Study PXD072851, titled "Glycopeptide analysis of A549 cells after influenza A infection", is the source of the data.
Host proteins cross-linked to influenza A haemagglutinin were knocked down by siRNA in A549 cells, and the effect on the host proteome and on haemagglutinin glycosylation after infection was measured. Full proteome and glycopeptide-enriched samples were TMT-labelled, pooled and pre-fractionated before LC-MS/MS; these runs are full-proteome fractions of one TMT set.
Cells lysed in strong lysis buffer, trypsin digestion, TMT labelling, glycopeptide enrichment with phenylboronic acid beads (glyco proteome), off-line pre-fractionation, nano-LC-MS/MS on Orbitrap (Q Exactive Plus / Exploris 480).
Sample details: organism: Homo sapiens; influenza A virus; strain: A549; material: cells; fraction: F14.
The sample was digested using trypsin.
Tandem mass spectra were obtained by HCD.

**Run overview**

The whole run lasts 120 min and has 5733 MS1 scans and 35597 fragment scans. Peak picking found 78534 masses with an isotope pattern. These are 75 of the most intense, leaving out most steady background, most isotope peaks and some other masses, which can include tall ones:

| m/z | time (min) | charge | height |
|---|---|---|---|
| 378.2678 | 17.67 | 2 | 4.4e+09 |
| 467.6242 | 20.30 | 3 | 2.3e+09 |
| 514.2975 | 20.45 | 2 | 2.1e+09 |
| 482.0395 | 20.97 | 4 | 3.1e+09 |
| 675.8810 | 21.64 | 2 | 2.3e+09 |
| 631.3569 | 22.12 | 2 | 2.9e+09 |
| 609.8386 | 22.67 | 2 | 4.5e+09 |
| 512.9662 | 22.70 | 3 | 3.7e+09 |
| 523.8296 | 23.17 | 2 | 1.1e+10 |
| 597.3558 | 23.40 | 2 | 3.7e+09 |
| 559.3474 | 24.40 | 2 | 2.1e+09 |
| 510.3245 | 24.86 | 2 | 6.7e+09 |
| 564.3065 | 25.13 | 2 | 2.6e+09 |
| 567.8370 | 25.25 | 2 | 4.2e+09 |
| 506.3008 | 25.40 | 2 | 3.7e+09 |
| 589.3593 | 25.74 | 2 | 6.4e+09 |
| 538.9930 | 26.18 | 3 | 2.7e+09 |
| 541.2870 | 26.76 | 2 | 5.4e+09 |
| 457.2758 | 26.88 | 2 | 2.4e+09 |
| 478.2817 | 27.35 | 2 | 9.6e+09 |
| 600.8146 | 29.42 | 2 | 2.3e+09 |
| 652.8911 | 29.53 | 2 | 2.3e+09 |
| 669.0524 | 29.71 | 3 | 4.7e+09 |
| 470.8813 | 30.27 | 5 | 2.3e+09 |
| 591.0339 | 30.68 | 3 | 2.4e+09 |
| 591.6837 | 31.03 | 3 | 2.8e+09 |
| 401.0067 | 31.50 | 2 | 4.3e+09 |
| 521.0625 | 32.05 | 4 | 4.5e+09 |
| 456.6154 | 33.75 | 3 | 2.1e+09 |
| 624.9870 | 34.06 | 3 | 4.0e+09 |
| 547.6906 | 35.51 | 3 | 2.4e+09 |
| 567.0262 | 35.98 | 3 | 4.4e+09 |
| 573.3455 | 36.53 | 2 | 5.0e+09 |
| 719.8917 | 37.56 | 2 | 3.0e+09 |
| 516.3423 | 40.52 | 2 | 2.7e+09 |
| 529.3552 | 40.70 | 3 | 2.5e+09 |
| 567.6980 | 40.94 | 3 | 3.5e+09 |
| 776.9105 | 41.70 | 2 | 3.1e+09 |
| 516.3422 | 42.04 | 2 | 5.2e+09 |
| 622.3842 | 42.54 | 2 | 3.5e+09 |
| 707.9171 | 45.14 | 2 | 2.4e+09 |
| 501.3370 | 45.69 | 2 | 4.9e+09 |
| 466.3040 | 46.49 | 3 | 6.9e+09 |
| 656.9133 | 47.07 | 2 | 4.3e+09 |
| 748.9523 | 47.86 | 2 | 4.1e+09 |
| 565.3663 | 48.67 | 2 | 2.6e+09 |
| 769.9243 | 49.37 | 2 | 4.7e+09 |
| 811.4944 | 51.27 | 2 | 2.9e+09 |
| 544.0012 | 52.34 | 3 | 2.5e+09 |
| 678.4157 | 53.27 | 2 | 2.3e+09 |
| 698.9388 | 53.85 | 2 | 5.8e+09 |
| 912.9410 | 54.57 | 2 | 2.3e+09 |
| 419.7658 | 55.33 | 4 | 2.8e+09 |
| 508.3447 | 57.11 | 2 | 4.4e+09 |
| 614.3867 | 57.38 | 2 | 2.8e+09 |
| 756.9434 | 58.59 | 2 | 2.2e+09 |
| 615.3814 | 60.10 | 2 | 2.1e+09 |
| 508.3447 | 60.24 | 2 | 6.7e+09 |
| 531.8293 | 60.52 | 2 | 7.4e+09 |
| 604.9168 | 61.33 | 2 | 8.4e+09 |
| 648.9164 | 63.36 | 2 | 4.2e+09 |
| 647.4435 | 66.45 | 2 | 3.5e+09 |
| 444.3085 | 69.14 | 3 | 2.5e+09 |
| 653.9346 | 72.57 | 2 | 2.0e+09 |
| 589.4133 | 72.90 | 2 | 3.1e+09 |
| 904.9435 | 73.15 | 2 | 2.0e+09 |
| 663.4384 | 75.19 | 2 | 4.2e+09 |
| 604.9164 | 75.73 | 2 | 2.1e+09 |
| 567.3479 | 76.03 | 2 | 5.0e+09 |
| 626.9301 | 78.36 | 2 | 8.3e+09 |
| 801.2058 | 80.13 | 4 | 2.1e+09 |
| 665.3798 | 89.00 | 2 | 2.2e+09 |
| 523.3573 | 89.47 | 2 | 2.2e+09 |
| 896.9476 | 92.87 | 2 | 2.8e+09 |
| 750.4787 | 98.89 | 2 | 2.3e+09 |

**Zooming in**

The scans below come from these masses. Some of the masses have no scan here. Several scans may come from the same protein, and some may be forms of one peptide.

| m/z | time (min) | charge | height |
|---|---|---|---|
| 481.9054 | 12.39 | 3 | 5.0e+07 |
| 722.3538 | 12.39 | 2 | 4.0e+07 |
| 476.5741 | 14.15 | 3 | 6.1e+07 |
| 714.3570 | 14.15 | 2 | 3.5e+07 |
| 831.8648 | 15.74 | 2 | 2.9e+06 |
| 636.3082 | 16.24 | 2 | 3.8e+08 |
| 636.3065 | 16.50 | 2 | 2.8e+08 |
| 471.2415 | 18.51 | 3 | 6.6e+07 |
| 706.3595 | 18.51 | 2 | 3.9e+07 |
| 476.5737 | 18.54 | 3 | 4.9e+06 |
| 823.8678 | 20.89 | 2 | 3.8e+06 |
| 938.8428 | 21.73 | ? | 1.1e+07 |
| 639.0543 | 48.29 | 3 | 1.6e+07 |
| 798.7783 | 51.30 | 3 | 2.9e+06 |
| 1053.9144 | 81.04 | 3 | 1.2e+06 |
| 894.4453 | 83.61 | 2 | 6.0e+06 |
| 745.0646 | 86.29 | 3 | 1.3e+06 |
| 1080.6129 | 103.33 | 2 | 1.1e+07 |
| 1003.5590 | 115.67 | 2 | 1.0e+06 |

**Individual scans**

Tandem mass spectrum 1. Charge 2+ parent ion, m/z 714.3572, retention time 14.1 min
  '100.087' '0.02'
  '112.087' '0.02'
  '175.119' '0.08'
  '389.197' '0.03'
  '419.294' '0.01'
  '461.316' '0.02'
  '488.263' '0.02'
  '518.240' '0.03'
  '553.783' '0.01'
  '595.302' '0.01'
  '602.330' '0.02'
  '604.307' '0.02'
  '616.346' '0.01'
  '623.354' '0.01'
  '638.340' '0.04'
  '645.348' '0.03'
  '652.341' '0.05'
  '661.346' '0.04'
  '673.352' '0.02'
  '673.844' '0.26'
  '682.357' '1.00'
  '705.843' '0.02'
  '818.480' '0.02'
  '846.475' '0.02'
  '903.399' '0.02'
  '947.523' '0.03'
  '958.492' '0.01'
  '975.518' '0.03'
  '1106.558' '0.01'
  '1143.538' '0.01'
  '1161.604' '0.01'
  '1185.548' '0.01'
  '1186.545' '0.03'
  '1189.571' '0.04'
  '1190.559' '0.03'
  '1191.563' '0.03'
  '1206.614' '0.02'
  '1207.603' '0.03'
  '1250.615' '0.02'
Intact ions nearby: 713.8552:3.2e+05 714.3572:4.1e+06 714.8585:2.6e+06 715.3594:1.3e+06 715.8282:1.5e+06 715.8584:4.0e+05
Interpreted peaks: y1 175.119 | b1 461.316 | b4 846.475 | b5 975.518 | b5++ 488.263 | b6 1106.558 | b6++ 553.783 | y3-CH4SO 389.197 | y4-CH4SO 518.240 | y7-CH4SO 903.399 | b5-NH3 958.492 | a4 818.480 | a5 947.523 | p-CH4SO++ 682.357 | p-NH3++ 705.843 | immonium R-NH3 112.087
Sequences that fit:
#1 (tmtpro)-RQQEEMM(ox)R (confidence 90%)
From: Non-POU domain-containing octamer-binding protein (NONO, Q15233)

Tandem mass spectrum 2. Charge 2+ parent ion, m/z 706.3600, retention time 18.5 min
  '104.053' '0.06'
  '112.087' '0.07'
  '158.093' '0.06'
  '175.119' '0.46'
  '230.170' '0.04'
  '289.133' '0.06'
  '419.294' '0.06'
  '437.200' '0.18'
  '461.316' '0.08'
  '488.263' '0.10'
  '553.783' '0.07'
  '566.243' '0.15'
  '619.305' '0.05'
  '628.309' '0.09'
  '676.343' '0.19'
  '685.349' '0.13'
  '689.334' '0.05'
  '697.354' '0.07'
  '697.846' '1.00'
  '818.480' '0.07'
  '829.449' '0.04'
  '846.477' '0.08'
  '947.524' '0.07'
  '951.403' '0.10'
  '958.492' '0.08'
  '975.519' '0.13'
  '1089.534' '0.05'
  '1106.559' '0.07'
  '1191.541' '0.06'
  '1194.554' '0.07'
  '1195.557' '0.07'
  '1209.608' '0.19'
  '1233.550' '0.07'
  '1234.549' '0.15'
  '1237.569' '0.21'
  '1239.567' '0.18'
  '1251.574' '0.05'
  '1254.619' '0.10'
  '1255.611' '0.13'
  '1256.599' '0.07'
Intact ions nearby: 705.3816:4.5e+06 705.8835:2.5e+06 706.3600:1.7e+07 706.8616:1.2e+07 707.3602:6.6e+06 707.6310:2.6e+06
Compared with scan 1, the neutral mass is about 15.99 Da lighter. The peaks in common include scan 1's b1, b4, b5, b5++, b6, b6++ and y1.
Interpreted peaks: y1 175.119 | y3 437.200 | y4 566.243 | y7 951.403 | b1 461.316 | b4 846.477 | b5 975.519 | b5++ 488.263 | b6 1106.559 | b6++ 553.783 | b7++ 619.305 | y1-NH3 158.093 | y2-NH3 289.133 | b4-NH3 829.449 | b5-NH3 958.492 | b6-NH3 1089.534 | a4 818.480 | a5 947.524 | p-H2O++ 697.354 | p-NH3++ 697.846 | immonium M 104.053 | immonium R-NH3 112.087
Sequences that fit:
#1 (tmtpro)-RQQEEMMR (confidence 99%)
From: Non-POU domain-containing octamer-binding protein (NONO, Q15233)

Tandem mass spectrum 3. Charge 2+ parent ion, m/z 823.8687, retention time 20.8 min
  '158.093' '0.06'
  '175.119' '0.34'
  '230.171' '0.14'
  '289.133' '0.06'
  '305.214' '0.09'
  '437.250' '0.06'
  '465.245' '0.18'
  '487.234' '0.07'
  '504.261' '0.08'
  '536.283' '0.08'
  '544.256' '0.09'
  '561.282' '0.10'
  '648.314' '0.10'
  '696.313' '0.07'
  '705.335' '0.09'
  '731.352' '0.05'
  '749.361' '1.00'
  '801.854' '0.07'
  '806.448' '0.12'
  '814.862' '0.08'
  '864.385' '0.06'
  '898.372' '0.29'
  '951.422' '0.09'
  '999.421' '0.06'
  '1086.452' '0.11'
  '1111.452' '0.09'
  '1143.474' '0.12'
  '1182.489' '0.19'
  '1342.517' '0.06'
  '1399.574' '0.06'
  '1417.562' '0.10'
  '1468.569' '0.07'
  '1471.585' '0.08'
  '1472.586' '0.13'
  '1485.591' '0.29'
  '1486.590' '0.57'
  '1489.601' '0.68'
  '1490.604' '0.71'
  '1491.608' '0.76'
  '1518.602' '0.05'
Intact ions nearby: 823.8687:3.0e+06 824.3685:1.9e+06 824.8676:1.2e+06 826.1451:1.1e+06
Interpreted peaks: y1 175.119 | y4 504.261 | y5 561.282 | y6 648.314 | y7 749.361 | y8 864.385 | y9 951.422 | y10 1111.452 | y11 1182.489 | b1 465.245 | b2 536.283 | b3 696.313 | b5 898.372 | b6 999.421 | b7 1086.452 | b8 1143.474 | y1-NH3 158.093 | y2-NH3 289.133 | y4-NH3 487.234 | y5-NH3 544.256 | y7-H2O 731.352 | a1 437.250 | p-H2O++ 814.862 | whole tag 305.214
Sequences that fit:
#1 (tmtpro)-C(cam)AC(cam)SDTSGPTMR (confidence 99%)
From: Nuclear pore complex protein Nup205 (NUP205, Q92621)

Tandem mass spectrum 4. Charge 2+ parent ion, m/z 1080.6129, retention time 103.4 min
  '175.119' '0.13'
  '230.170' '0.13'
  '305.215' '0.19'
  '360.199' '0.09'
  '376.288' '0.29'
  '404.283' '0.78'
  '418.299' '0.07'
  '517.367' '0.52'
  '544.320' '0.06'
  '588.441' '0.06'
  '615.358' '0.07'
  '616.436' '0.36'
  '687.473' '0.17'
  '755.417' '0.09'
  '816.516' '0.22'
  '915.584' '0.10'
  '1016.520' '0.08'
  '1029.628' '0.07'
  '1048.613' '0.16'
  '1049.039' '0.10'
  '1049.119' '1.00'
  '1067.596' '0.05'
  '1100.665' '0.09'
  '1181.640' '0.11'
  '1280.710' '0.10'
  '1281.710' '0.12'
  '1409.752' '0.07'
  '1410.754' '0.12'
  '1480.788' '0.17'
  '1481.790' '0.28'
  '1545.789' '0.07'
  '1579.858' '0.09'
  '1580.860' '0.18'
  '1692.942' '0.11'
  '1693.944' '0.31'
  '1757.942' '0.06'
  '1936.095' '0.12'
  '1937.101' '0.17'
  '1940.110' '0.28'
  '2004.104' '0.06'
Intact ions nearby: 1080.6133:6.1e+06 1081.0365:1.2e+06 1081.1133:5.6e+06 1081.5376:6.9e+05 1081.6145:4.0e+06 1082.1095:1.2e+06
Interpreted peaks: y1 175.119 | y3 360.199 | y5 544.320 | y6 615.358 | b1 404.283 | b2 517.367 | b3 616.436 | b4 687.473 | b5 816.516 | b6 915.584 | b7 1029.628 | b8 1100.665 | y8-CH4SO 755.417 | y11-CH4SO 1067.596 | y12-CH4SO 1181.640 | y13-CH4SO 1280.710 | y14-CH4SO 1409.752 | y15-CH4SO 1480.788 | y16-CH4SO 1579.858 | y17-CH4SO 1692.942 | a1 376.288 | a3 588.441 | p-CH4SO++ 1048.613 | whole tag 305.215 | y13-CH4SO iso1 1281.710 | y14-CH4SO iso1 1410.754 | y15-CH4SO iso1 1481.790
Sequences that fit:
#1 (tmtpro)-VLVAEVNALQGM(ox)AAIGQR (confidence 99%)
From: Nuclear pore complex protein Nup205 (NUP205, Q92621)

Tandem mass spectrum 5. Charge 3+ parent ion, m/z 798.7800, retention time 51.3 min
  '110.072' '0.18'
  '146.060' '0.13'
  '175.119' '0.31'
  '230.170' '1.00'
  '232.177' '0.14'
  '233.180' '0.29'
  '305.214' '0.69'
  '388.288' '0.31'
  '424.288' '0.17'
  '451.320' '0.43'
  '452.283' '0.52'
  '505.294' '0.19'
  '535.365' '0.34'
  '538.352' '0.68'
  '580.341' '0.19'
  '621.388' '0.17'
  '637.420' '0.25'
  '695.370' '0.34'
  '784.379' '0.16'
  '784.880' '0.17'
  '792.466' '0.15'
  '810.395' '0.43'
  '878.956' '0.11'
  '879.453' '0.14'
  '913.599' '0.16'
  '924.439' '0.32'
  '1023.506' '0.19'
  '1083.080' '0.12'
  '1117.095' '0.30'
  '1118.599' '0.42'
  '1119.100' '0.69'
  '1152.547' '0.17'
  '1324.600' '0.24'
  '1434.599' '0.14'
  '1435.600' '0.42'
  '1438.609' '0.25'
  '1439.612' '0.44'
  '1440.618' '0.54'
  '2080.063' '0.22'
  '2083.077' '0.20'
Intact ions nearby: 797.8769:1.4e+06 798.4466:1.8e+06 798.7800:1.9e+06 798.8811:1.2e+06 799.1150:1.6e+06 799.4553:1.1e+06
Interpreted peaks: y1 451.320 | y2 538.352 | y3 637.420 | y4++ 535.365 | y6++ 621.388 | y9++ 792.466 | b1 452.283 | b2 580.341 | b3 695.370 | b4 810.395 | b5 924.439 | b6 1023.506 | b7 1152.547 | b9 1324.600 | b10++ 878.956 | a1 424.288 | whole tag 305.214 | b10++ iso1 879.453
Sequences that fit:
#1 (tmtpro)-FQDDNVEGDK(tmtpro)VSK(tmtpro) isolated at M+1 (confidence 99%)
From: Nuclear pore complex protein Nup205 (NUP205, Q92621)

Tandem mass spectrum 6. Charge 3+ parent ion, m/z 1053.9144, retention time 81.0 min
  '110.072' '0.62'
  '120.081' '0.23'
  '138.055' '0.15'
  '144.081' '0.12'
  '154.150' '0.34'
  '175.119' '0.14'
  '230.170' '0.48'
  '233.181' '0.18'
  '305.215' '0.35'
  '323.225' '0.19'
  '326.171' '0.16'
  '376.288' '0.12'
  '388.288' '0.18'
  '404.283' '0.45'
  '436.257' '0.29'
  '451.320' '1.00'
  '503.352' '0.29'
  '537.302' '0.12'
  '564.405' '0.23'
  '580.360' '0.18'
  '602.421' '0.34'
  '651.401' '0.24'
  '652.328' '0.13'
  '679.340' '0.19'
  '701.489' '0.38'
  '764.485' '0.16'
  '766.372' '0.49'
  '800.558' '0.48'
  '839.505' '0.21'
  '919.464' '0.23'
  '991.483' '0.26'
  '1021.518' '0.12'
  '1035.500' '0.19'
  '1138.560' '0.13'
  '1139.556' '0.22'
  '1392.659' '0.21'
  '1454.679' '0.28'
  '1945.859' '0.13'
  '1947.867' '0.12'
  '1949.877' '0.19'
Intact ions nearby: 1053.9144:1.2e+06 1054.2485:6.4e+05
Interpreted peaks: none made
Sequences that fit: none found

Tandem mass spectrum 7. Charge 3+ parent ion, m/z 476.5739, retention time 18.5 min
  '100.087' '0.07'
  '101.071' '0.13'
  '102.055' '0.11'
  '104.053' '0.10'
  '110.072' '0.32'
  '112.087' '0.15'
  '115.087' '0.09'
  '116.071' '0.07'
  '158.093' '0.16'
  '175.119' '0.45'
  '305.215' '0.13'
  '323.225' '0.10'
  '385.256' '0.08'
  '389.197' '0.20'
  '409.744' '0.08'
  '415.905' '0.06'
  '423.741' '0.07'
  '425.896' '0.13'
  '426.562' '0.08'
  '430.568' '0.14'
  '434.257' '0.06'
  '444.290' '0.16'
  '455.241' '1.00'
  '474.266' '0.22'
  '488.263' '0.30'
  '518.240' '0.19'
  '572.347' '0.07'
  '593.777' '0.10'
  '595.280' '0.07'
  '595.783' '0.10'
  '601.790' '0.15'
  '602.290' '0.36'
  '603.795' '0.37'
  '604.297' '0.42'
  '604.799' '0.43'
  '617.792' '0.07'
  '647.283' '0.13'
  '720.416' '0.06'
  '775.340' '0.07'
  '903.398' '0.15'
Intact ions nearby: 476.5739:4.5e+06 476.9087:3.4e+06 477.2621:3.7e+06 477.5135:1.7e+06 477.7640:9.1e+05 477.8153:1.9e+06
Interpreted peaks: y1 175.119 | b4++ 423.741 | b5++ 488.263 | y1-NH3 158.093 | y3-CH4SO 389.197 | y4-CH4SO 518.240 | y5-CH4SO 647.283 | y6-CH4SO 775.340 | y7-CH4SO 903.398 | b2-NH3 572.347 | p-CH4SO+++ 455.241 | immonium Q 101.071 | immonium E 102.055 | immonium M 104.053 | immonium R-NH3 112.087 | whole tag 305.215
Sequences that fit:
#1 (tmtpro)-RQQEEM(ox)MR (confidence 50%)
#2 (tmtpro)-RQQEEMM(ox)R (confidence 35%)
From: Non-POU domain-containing octamer-binding protein (NONO, Q15233)

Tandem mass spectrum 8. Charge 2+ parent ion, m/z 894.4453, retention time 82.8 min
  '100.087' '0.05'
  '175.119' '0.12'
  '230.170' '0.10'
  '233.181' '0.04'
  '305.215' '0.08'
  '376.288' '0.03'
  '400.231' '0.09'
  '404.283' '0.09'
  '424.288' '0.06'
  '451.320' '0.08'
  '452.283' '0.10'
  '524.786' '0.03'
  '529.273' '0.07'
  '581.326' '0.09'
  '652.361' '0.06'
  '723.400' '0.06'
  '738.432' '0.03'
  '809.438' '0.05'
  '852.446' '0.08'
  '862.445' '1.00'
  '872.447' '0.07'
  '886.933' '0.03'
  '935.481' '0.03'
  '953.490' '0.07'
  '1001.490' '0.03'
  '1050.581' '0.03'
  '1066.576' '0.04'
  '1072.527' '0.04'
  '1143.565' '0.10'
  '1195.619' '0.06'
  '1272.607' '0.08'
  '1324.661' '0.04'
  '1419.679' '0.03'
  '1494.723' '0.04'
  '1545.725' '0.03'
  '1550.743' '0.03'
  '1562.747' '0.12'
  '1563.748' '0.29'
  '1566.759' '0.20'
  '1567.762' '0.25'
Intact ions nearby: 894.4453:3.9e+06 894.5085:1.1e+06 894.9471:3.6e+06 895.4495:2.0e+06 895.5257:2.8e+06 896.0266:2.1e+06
Interpreted peaks: y1 175.119 | b1 452.283 | b2 581.326 | b3 652.361 | b4 723.400 | b5 852.446 | b6 953.490 | b7 1066.576 | b8 1195.619 | b9 1324.661 | y4-CH4SO 400.231 | y5-CH4SO 529.273 | y8-CH4SO 872.447 | y9-CH4SO 1001.490 | y10-CH4SO 1072.527 | y11-CH4SO 1143.565 | y12-CH4SO 1272.607 | b6-H2O 935.481 | a1 424.288 | p-CH4SO++ 862.445 | whole tag 305.215
Sequences that fit:
#1 (tmtpro)-FEAAETLEEAAM(ox)R (confidence 99%)
From: Kinesin light chain 1 (KLC1, Q07866)

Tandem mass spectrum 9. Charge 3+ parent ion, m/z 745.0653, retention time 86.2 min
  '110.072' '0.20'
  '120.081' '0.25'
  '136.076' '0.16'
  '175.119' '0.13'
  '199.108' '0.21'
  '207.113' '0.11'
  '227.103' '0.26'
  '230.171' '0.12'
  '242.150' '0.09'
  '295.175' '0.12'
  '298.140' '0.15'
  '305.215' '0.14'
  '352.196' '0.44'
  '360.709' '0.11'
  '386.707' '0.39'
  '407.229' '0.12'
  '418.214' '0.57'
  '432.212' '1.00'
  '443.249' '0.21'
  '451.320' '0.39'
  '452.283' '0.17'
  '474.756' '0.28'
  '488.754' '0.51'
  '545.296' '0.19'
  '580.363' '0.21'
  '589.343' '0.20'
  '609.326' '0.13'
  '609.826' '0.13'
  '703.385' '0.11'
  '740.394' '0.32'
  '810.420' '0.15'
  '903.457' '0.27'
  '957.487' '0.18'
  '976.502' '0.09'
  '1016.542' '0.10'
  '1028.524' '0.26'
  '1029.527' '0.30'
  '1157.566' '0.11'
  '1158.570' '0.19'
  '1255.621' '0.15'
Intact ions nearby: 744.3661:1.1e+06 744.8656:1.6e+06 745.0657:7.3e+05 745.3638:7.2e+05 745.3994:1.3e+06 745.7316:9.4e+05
Interpreted peaks: y1 451.320 | y2 580.363 | y3 740.394 | y4 903.457 | y5 1016.542 | b1 452.283 | b2 589.343 | b2++ 295.175 | b3 703.385 | b3++ 352.196 | b4++ 432.212 | b5 976.502 | b5++ 488.754 | b6++ 545.296 | b7++ 609.326 | IQ internal 242.150 | immonium H 110.072 | immonium F 120.081 | immonium Y 136.076 | whole tag 305.215 | b7++ iso1 609.826
Sequences that fit:
#1 (tmtpro)-FHNC(cam)LIQLYC(cam)EK(tmtpro) (confidence 99%)
From: Vam6/Vps39-like protein (VPS39, Q96JC1)

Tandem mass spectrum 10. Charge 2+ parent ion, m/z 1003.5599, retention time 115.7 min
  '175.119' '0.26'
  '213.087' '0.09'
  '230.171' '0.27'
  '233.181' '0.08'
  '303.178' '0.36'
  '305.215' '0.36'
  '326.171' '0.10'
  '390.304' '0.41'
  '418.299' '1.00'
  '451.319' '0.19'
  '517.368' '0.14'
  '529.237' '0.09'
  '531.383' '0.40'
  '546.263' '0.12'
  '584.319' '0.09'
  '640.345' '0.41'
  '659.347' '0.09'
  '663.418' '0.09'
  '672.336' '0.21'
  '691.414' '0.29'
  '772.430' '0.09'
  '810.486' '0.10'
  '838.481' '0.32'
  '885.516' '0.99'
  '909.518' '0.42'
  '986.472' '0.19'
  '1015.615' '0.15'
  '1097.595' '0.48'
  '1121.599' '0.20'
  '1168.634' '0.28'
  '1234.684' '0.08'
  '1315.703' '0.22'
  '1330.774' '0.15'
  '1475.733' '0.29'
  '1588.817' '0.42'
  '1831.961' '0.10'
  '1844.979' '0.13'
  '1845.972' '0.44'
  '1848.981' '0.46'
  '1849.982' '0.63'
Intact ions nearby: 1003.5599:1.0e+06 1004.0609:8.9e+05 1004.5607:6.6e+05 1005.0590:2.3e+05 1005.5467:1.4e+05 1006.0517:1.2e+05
Interpreted peaks: y1 175.119 | y2 303.178 | y4 546.263 | y5 659.347 | y6 772.430 | y7 885.516 | y9 1097.595 | y10 1168.634 | y11 1315.703 | y12 1475.733 | y13 1588.817 | b1 418.299 | b2 531.383 | b3 691.414 | b4 838.481 | b5 909.518 | b7 1121.599 | b8 1234.684 | y4-NH3 529.237 | a1 390.304 | a3 663.418 | a4 810.486 | PD internal 213.087 | PDL internal 326.171 | whole tag 305.215
Sequences that fit:
#1 (tmtpro)-LLC(cam)FAPDLIINEQR (confidence 99%)
From: Glucocorticoid receptor (NR3C1, P04150)

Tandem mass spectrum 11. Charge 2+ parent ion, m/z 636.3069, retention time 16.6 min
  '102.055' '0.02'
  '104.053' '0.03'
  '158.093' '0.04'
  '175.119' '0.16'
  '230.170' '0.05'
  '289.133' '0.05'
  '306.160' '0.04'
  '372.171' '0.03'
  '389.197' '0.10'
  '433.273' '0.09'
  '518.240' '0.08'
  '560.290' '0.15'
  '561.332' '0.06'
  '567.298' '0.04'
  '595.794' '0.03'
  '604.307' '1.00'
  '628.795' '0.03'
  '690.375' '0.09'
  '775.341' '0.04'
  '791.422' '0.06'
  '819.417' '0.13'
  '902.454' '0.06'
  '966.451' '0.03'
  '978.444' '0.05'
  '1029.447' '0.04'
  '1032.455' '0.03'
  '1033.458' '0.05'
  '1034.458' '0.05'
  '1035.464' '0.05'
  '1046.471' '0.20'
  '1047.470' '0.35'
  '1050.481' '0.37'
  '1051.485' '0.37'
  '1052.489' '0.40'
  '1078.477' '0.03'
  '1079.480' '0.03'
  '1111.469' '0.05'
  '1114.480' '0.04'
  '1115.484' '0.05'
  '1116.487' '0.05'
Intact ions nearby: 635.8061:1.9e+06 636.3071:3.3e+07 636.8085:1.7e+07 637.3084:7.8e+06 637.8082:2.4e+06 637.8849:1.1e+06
Relative to scan 1, this peptide measures about 156.10 Da lighter. Shared peaks include scan 1's y1. Moved by the same mass: scan 1's b4 to 690.375 (b3 here), b5 to 819.417 (b4 here).
Interpreted peaks: y1 175.119 | y2 306.160 | b1 433.273 | b2 561.332 | b3 690.375 | b4 819.417 | b5 966.451 | y1-NH3 158.093 | y2-NH3 289.133 | y3-CH4SO 389.197 | y4-CH4SO 518.240 | y6-CH4SO 775.341 | b5-CH4SO 902.454 | b6-H2O 1079.480 | a4 791.422 | p-CH4SO++ 604.307 | immonium E 102.055 | immonium M 104.053
Sequences that fit:
#1 (tmtpro)-QQEEM(ox)MR (confidence 99%)
From: Non-POU domain-containing octamer-binding protein (NONO, Q15233)

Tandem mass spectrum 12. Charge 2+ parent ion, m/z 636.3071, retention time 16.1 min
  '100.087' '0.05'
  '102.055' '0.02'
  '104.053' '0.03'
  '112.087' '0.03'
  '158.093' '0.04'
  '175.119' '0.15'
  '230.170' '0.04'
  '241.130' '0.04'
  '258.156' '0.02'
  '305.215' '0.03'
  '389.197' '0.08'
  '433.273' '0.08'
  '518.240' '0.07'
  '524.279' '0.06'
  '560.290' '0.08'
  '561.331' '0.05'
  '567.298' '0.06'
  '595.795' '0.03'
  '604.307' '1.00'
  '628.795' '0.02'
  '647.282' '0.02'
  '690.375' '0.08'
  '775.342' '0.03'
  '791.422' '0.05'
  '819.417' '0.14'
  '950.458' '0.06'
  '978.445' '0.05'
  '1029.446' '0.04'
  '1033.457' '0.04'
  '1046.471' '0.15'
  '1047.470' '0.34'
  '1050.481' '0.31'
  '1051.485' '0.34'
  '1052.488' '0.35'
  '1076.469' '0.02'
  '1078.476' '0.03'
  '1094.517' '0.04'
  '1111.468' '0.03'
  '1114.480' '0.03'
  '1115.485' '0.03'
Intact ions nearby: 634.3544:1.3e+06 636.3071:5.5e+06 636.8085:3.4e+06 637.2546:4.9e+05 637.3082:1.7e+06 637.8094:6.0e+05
The same precursor as scan 11. A modification may sit on another residue here, which would move the fragments between the two sites. Shared peaks include scan 11's b1, b2, b3, b4 and y1.
Interpreted peaks: y1 175.119 | b1 433.273 | b2 561.331 | b3 690.375 | b4 819.417 | b5 950.458 | y1-NH3 158.093 | y2-CH4SO 258.156 | y3-CH4SO 389.197 | y4-CH4SO 518.240 | y5-CH4SO 647.282 | y6-CH4SO 775.342 | a4 791.422 | p-CH4SO++ 604.307 | immonium E 102.055 | immonium M 104.053 | immonium R-NH3 112.087 | whole tag 305.215
Sequences that fit:
#1 (tmtpro)-QQEEMM(ox)R (confidence 95%)
From: Non-POU domain-containing octamer-binding protein (NONO, Q15233)

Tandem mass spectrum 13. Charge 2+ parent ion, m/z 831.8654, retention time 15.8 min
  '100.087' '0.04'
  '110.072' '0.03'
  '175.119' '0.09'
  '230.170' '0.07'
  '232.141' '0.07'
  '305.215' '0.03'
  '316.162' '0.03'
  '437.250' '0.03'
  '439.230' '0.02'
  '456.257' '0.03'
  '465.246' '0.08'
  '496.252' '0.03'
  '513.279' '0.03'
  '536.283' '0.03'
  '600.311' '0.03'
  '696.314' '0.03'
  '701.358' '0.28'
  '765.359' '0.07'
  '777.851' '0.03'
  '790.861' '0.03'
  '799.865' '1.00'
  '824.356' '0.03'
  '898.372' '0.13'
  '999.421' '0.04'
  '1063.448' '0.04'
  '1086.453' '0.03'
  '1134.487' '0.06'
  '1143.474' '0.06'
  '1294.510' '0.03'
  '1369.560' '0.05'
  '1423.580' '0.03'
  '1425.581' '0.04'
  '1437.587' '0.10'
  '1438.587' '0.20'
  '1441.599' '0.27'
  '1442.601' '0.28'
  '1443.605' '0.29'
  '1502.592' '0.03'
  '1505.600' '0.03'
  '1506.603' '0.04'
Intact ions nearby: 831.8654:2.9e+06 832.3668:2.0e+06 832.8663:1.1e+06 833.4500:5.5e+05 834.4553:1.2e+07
Compared with scan 3, the neutral mass is about 15.99 Da heavier. Recurring here: that scan's b1, b2, b3, b5, b6, b7, b8 and y1. Moved by the same mass: scan 3's y7 to 765.359.
Interpreted peaks: y1 175.119 | y7 765.359 | b1 465.246 | b2 536.283 | b3 696.314 | b5 898.372 | b6 999.421 | b7 1086.453 | b8 1143.474 | y4-CH4SO 456.257 | y5-CH4SO 513.279 | y6-CH4SO 600.311 | y7-CH4SO 701.358 | y10-CH4SO 1063.448 | y11-CH4SO 1134.487 | a1 437.250 | p-CH4SO++ 799.865 | whole tag 305.215
Sequences that fit:
#1 (tmtpro)-C(cam)AC(cam)SDTSGPTM(ox)R (confidence 99%)
From: Nuclear pore complex protein Nup205 (NUP205, Q92621)

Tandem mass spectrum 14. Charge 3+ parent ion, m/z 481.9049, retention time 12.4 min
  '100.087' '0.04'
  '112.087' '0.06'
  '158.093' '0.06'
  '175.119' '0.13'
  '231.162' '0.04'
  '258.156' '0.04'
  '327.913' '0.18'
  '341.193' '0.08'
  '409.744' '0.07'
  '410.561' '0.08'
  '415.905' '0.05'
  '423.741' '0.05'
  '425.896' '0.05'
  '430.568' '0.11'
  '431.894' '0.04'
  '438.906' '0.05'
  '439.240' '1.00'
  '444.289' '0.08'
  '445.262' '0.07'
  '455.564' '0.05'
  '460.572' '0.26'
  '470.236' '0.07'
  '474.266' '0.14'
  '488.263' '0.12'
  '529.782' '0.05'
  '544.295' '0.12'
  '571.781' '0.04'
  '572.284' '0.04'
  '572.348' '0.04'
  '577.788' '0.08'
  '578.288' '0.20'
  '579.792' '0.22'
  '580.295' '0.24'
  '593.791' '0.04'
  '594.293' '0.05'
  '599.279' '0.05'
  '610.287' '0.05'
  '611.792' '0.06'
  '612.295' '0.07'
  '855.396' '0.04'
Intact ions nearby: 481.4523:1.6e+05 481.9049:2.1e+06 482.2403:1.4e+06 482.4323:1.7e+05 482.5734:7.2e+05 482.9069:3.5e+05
Interpreted peaks: y1 175.119 | b1++ 231.162 | b4++ 423.741 | b5++ 488.263 | y1-NH3 158.093 | y2-CH4SO 258.156 | b2-NH3 572.348 | p-CH4SO+++ 460.572 | immonium R-NH3 112.087
Sequences that fit:
#1 (tmtpro)-RQQEEM(ox)M(ox)R (confidence 90%)
From: Non-POU domain-containing octamer-binding protein (NONO, Q15233)

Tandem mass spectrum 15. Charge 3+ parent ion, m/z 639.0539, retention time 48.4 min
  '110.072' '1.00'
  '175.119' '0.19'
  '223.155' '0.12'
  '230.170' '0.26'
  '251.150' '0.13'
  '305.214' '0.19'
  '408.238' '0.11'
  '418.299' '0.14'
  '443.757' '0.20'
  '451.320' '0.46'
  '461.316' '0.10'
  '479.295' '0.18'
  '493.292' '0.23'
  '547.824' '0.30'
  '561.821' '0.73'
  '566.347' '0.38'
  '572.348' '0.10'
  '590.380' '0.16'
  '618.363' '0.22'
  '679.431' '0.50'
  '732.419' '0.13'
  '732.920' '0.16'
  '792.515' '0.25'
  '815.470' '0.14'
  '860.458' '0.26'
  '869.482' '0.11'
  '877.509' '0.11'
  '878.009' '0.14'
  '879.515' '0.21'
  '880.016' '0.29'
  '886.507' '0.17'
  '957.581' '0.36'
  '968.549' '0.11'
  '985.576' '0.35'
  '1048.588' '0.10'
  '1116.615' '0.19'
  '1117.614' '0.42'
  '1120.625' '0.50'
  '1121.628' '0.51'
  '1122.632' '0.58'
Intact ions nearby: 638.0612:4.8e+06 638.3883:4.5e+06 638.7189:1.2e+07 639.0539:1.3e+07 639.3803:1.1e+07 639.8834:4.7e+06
Interpreted peaks: y1 451.320 | y2 566.347 | y3 679.431 | y4 792.515 | b1 461.316 | b4 815.470 | b4++ 408.238 | b5 886.507 | b5++ 443.757 | b6 985.576 | b6++ 493.292 | b7 1122.632 | b7++ 561.821 | b8++ 618.363 | b10++ 732.419 | b2-NH3 572.348 | b5-NH3 869.482 | b6-NH3 968.549 | p++ 957.581 | HL-CO internal 223.155 | HL internal 251.150 | immonium H 110.072 | whole tag 305.214 | b10++ iso1 732.920
Sequences that fit:
#1 (tmtpro)-RQPEAVHLLDK(tmtpro) isolated at M+1 (confidence 99%)
From: Nuclear pore complex protein Nup205 (NUP205, Q92621)

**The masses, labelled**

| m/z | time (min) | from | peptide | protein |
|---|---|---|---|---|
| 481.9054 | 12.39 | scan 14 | (tmtpro)-RQQEEM(ox)M(ox)R | NONO |
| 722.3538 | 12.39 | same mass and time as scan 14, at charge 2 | (tmtpro)-RQQEEM(ox)M(ox)R | NONO |
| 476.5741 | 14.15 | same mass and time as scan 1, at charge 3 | (tmtpro)-RQQEEMM(ox)R | NONO |
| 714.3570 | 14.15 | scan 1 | (tmtpro)-RQQEEMM(ox)R | NONO |
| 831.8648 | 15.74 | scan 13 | (tmtpro)-C(cam)AC(cam)SDTSGPTM(ox)R | NUP205 |
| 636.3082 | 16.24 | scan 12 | (tmtpro)-QQEEMM(ox)R | NONO |
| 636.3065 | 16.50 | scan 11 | (tmtpro)-QQEEM(ox)MR | NONO |
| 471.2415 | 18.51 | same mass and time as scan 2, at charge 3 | (tmtpro)-RQQEEMMR | NONO |
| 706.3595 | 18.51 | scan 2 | (tmtpro)-RQQEEMMR | NONO |
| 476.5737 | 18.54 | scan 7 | (tmtpro)-RQQEEM(ox)MR (site uncertain) | NONO |
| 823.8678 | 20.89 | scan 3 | (tmtpro)-C(cam)AC(cam)SDTSGPTMR | NUP205 |
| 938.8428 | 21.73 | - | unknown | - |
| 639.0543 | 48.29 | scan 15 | (tmtpro)-RQPEAVHLLDK(tmtpro) isolated at M+1 | NUP205 |
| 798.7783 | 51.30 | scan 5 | (tmtpro)-FQDDNVEGDK(tmtpro)VSK(tmtpro) isolated at M+1 | NUP205 |
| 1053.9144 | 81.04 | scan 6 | unknown | - |
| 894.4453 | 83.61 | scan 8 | (tmtpro)-FEAAETLEEAAM(ox)R | KLC1 |
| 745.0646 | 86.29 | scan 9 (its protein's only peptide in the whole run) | (tmtpro)-FHNC(cam)LIQLYC(cam)EK(tmtpro) | VPS39 (rests on one peptide) |
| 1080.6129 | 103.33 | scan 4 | (tmtpro)-VLVAEVNALQGM(ox)AAIGQR | NUP205 |
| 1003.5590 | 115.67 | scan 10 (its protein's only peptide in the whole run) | (tmtpro)-LLC(cam)FAPDLIINEQR | NR3C1 (rests on one peptide) |

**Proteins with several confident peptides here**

- Scans 1, 2, 7, 11, 12 and 14: 2 peptides of Non-POU domain-containing octamer-binding protein (NONO, Q15233). These scans cover residues 357-364 of its 471 residues.
- Scans 3, 4, 5, 13 and 15: 4 peptides of Nuclear pore complex protein Nup205 (NUP205, Q92621). These scans cover residues 31-41, 1071-1082, 1235-1252 and 1733-1745 of its 2012 residues.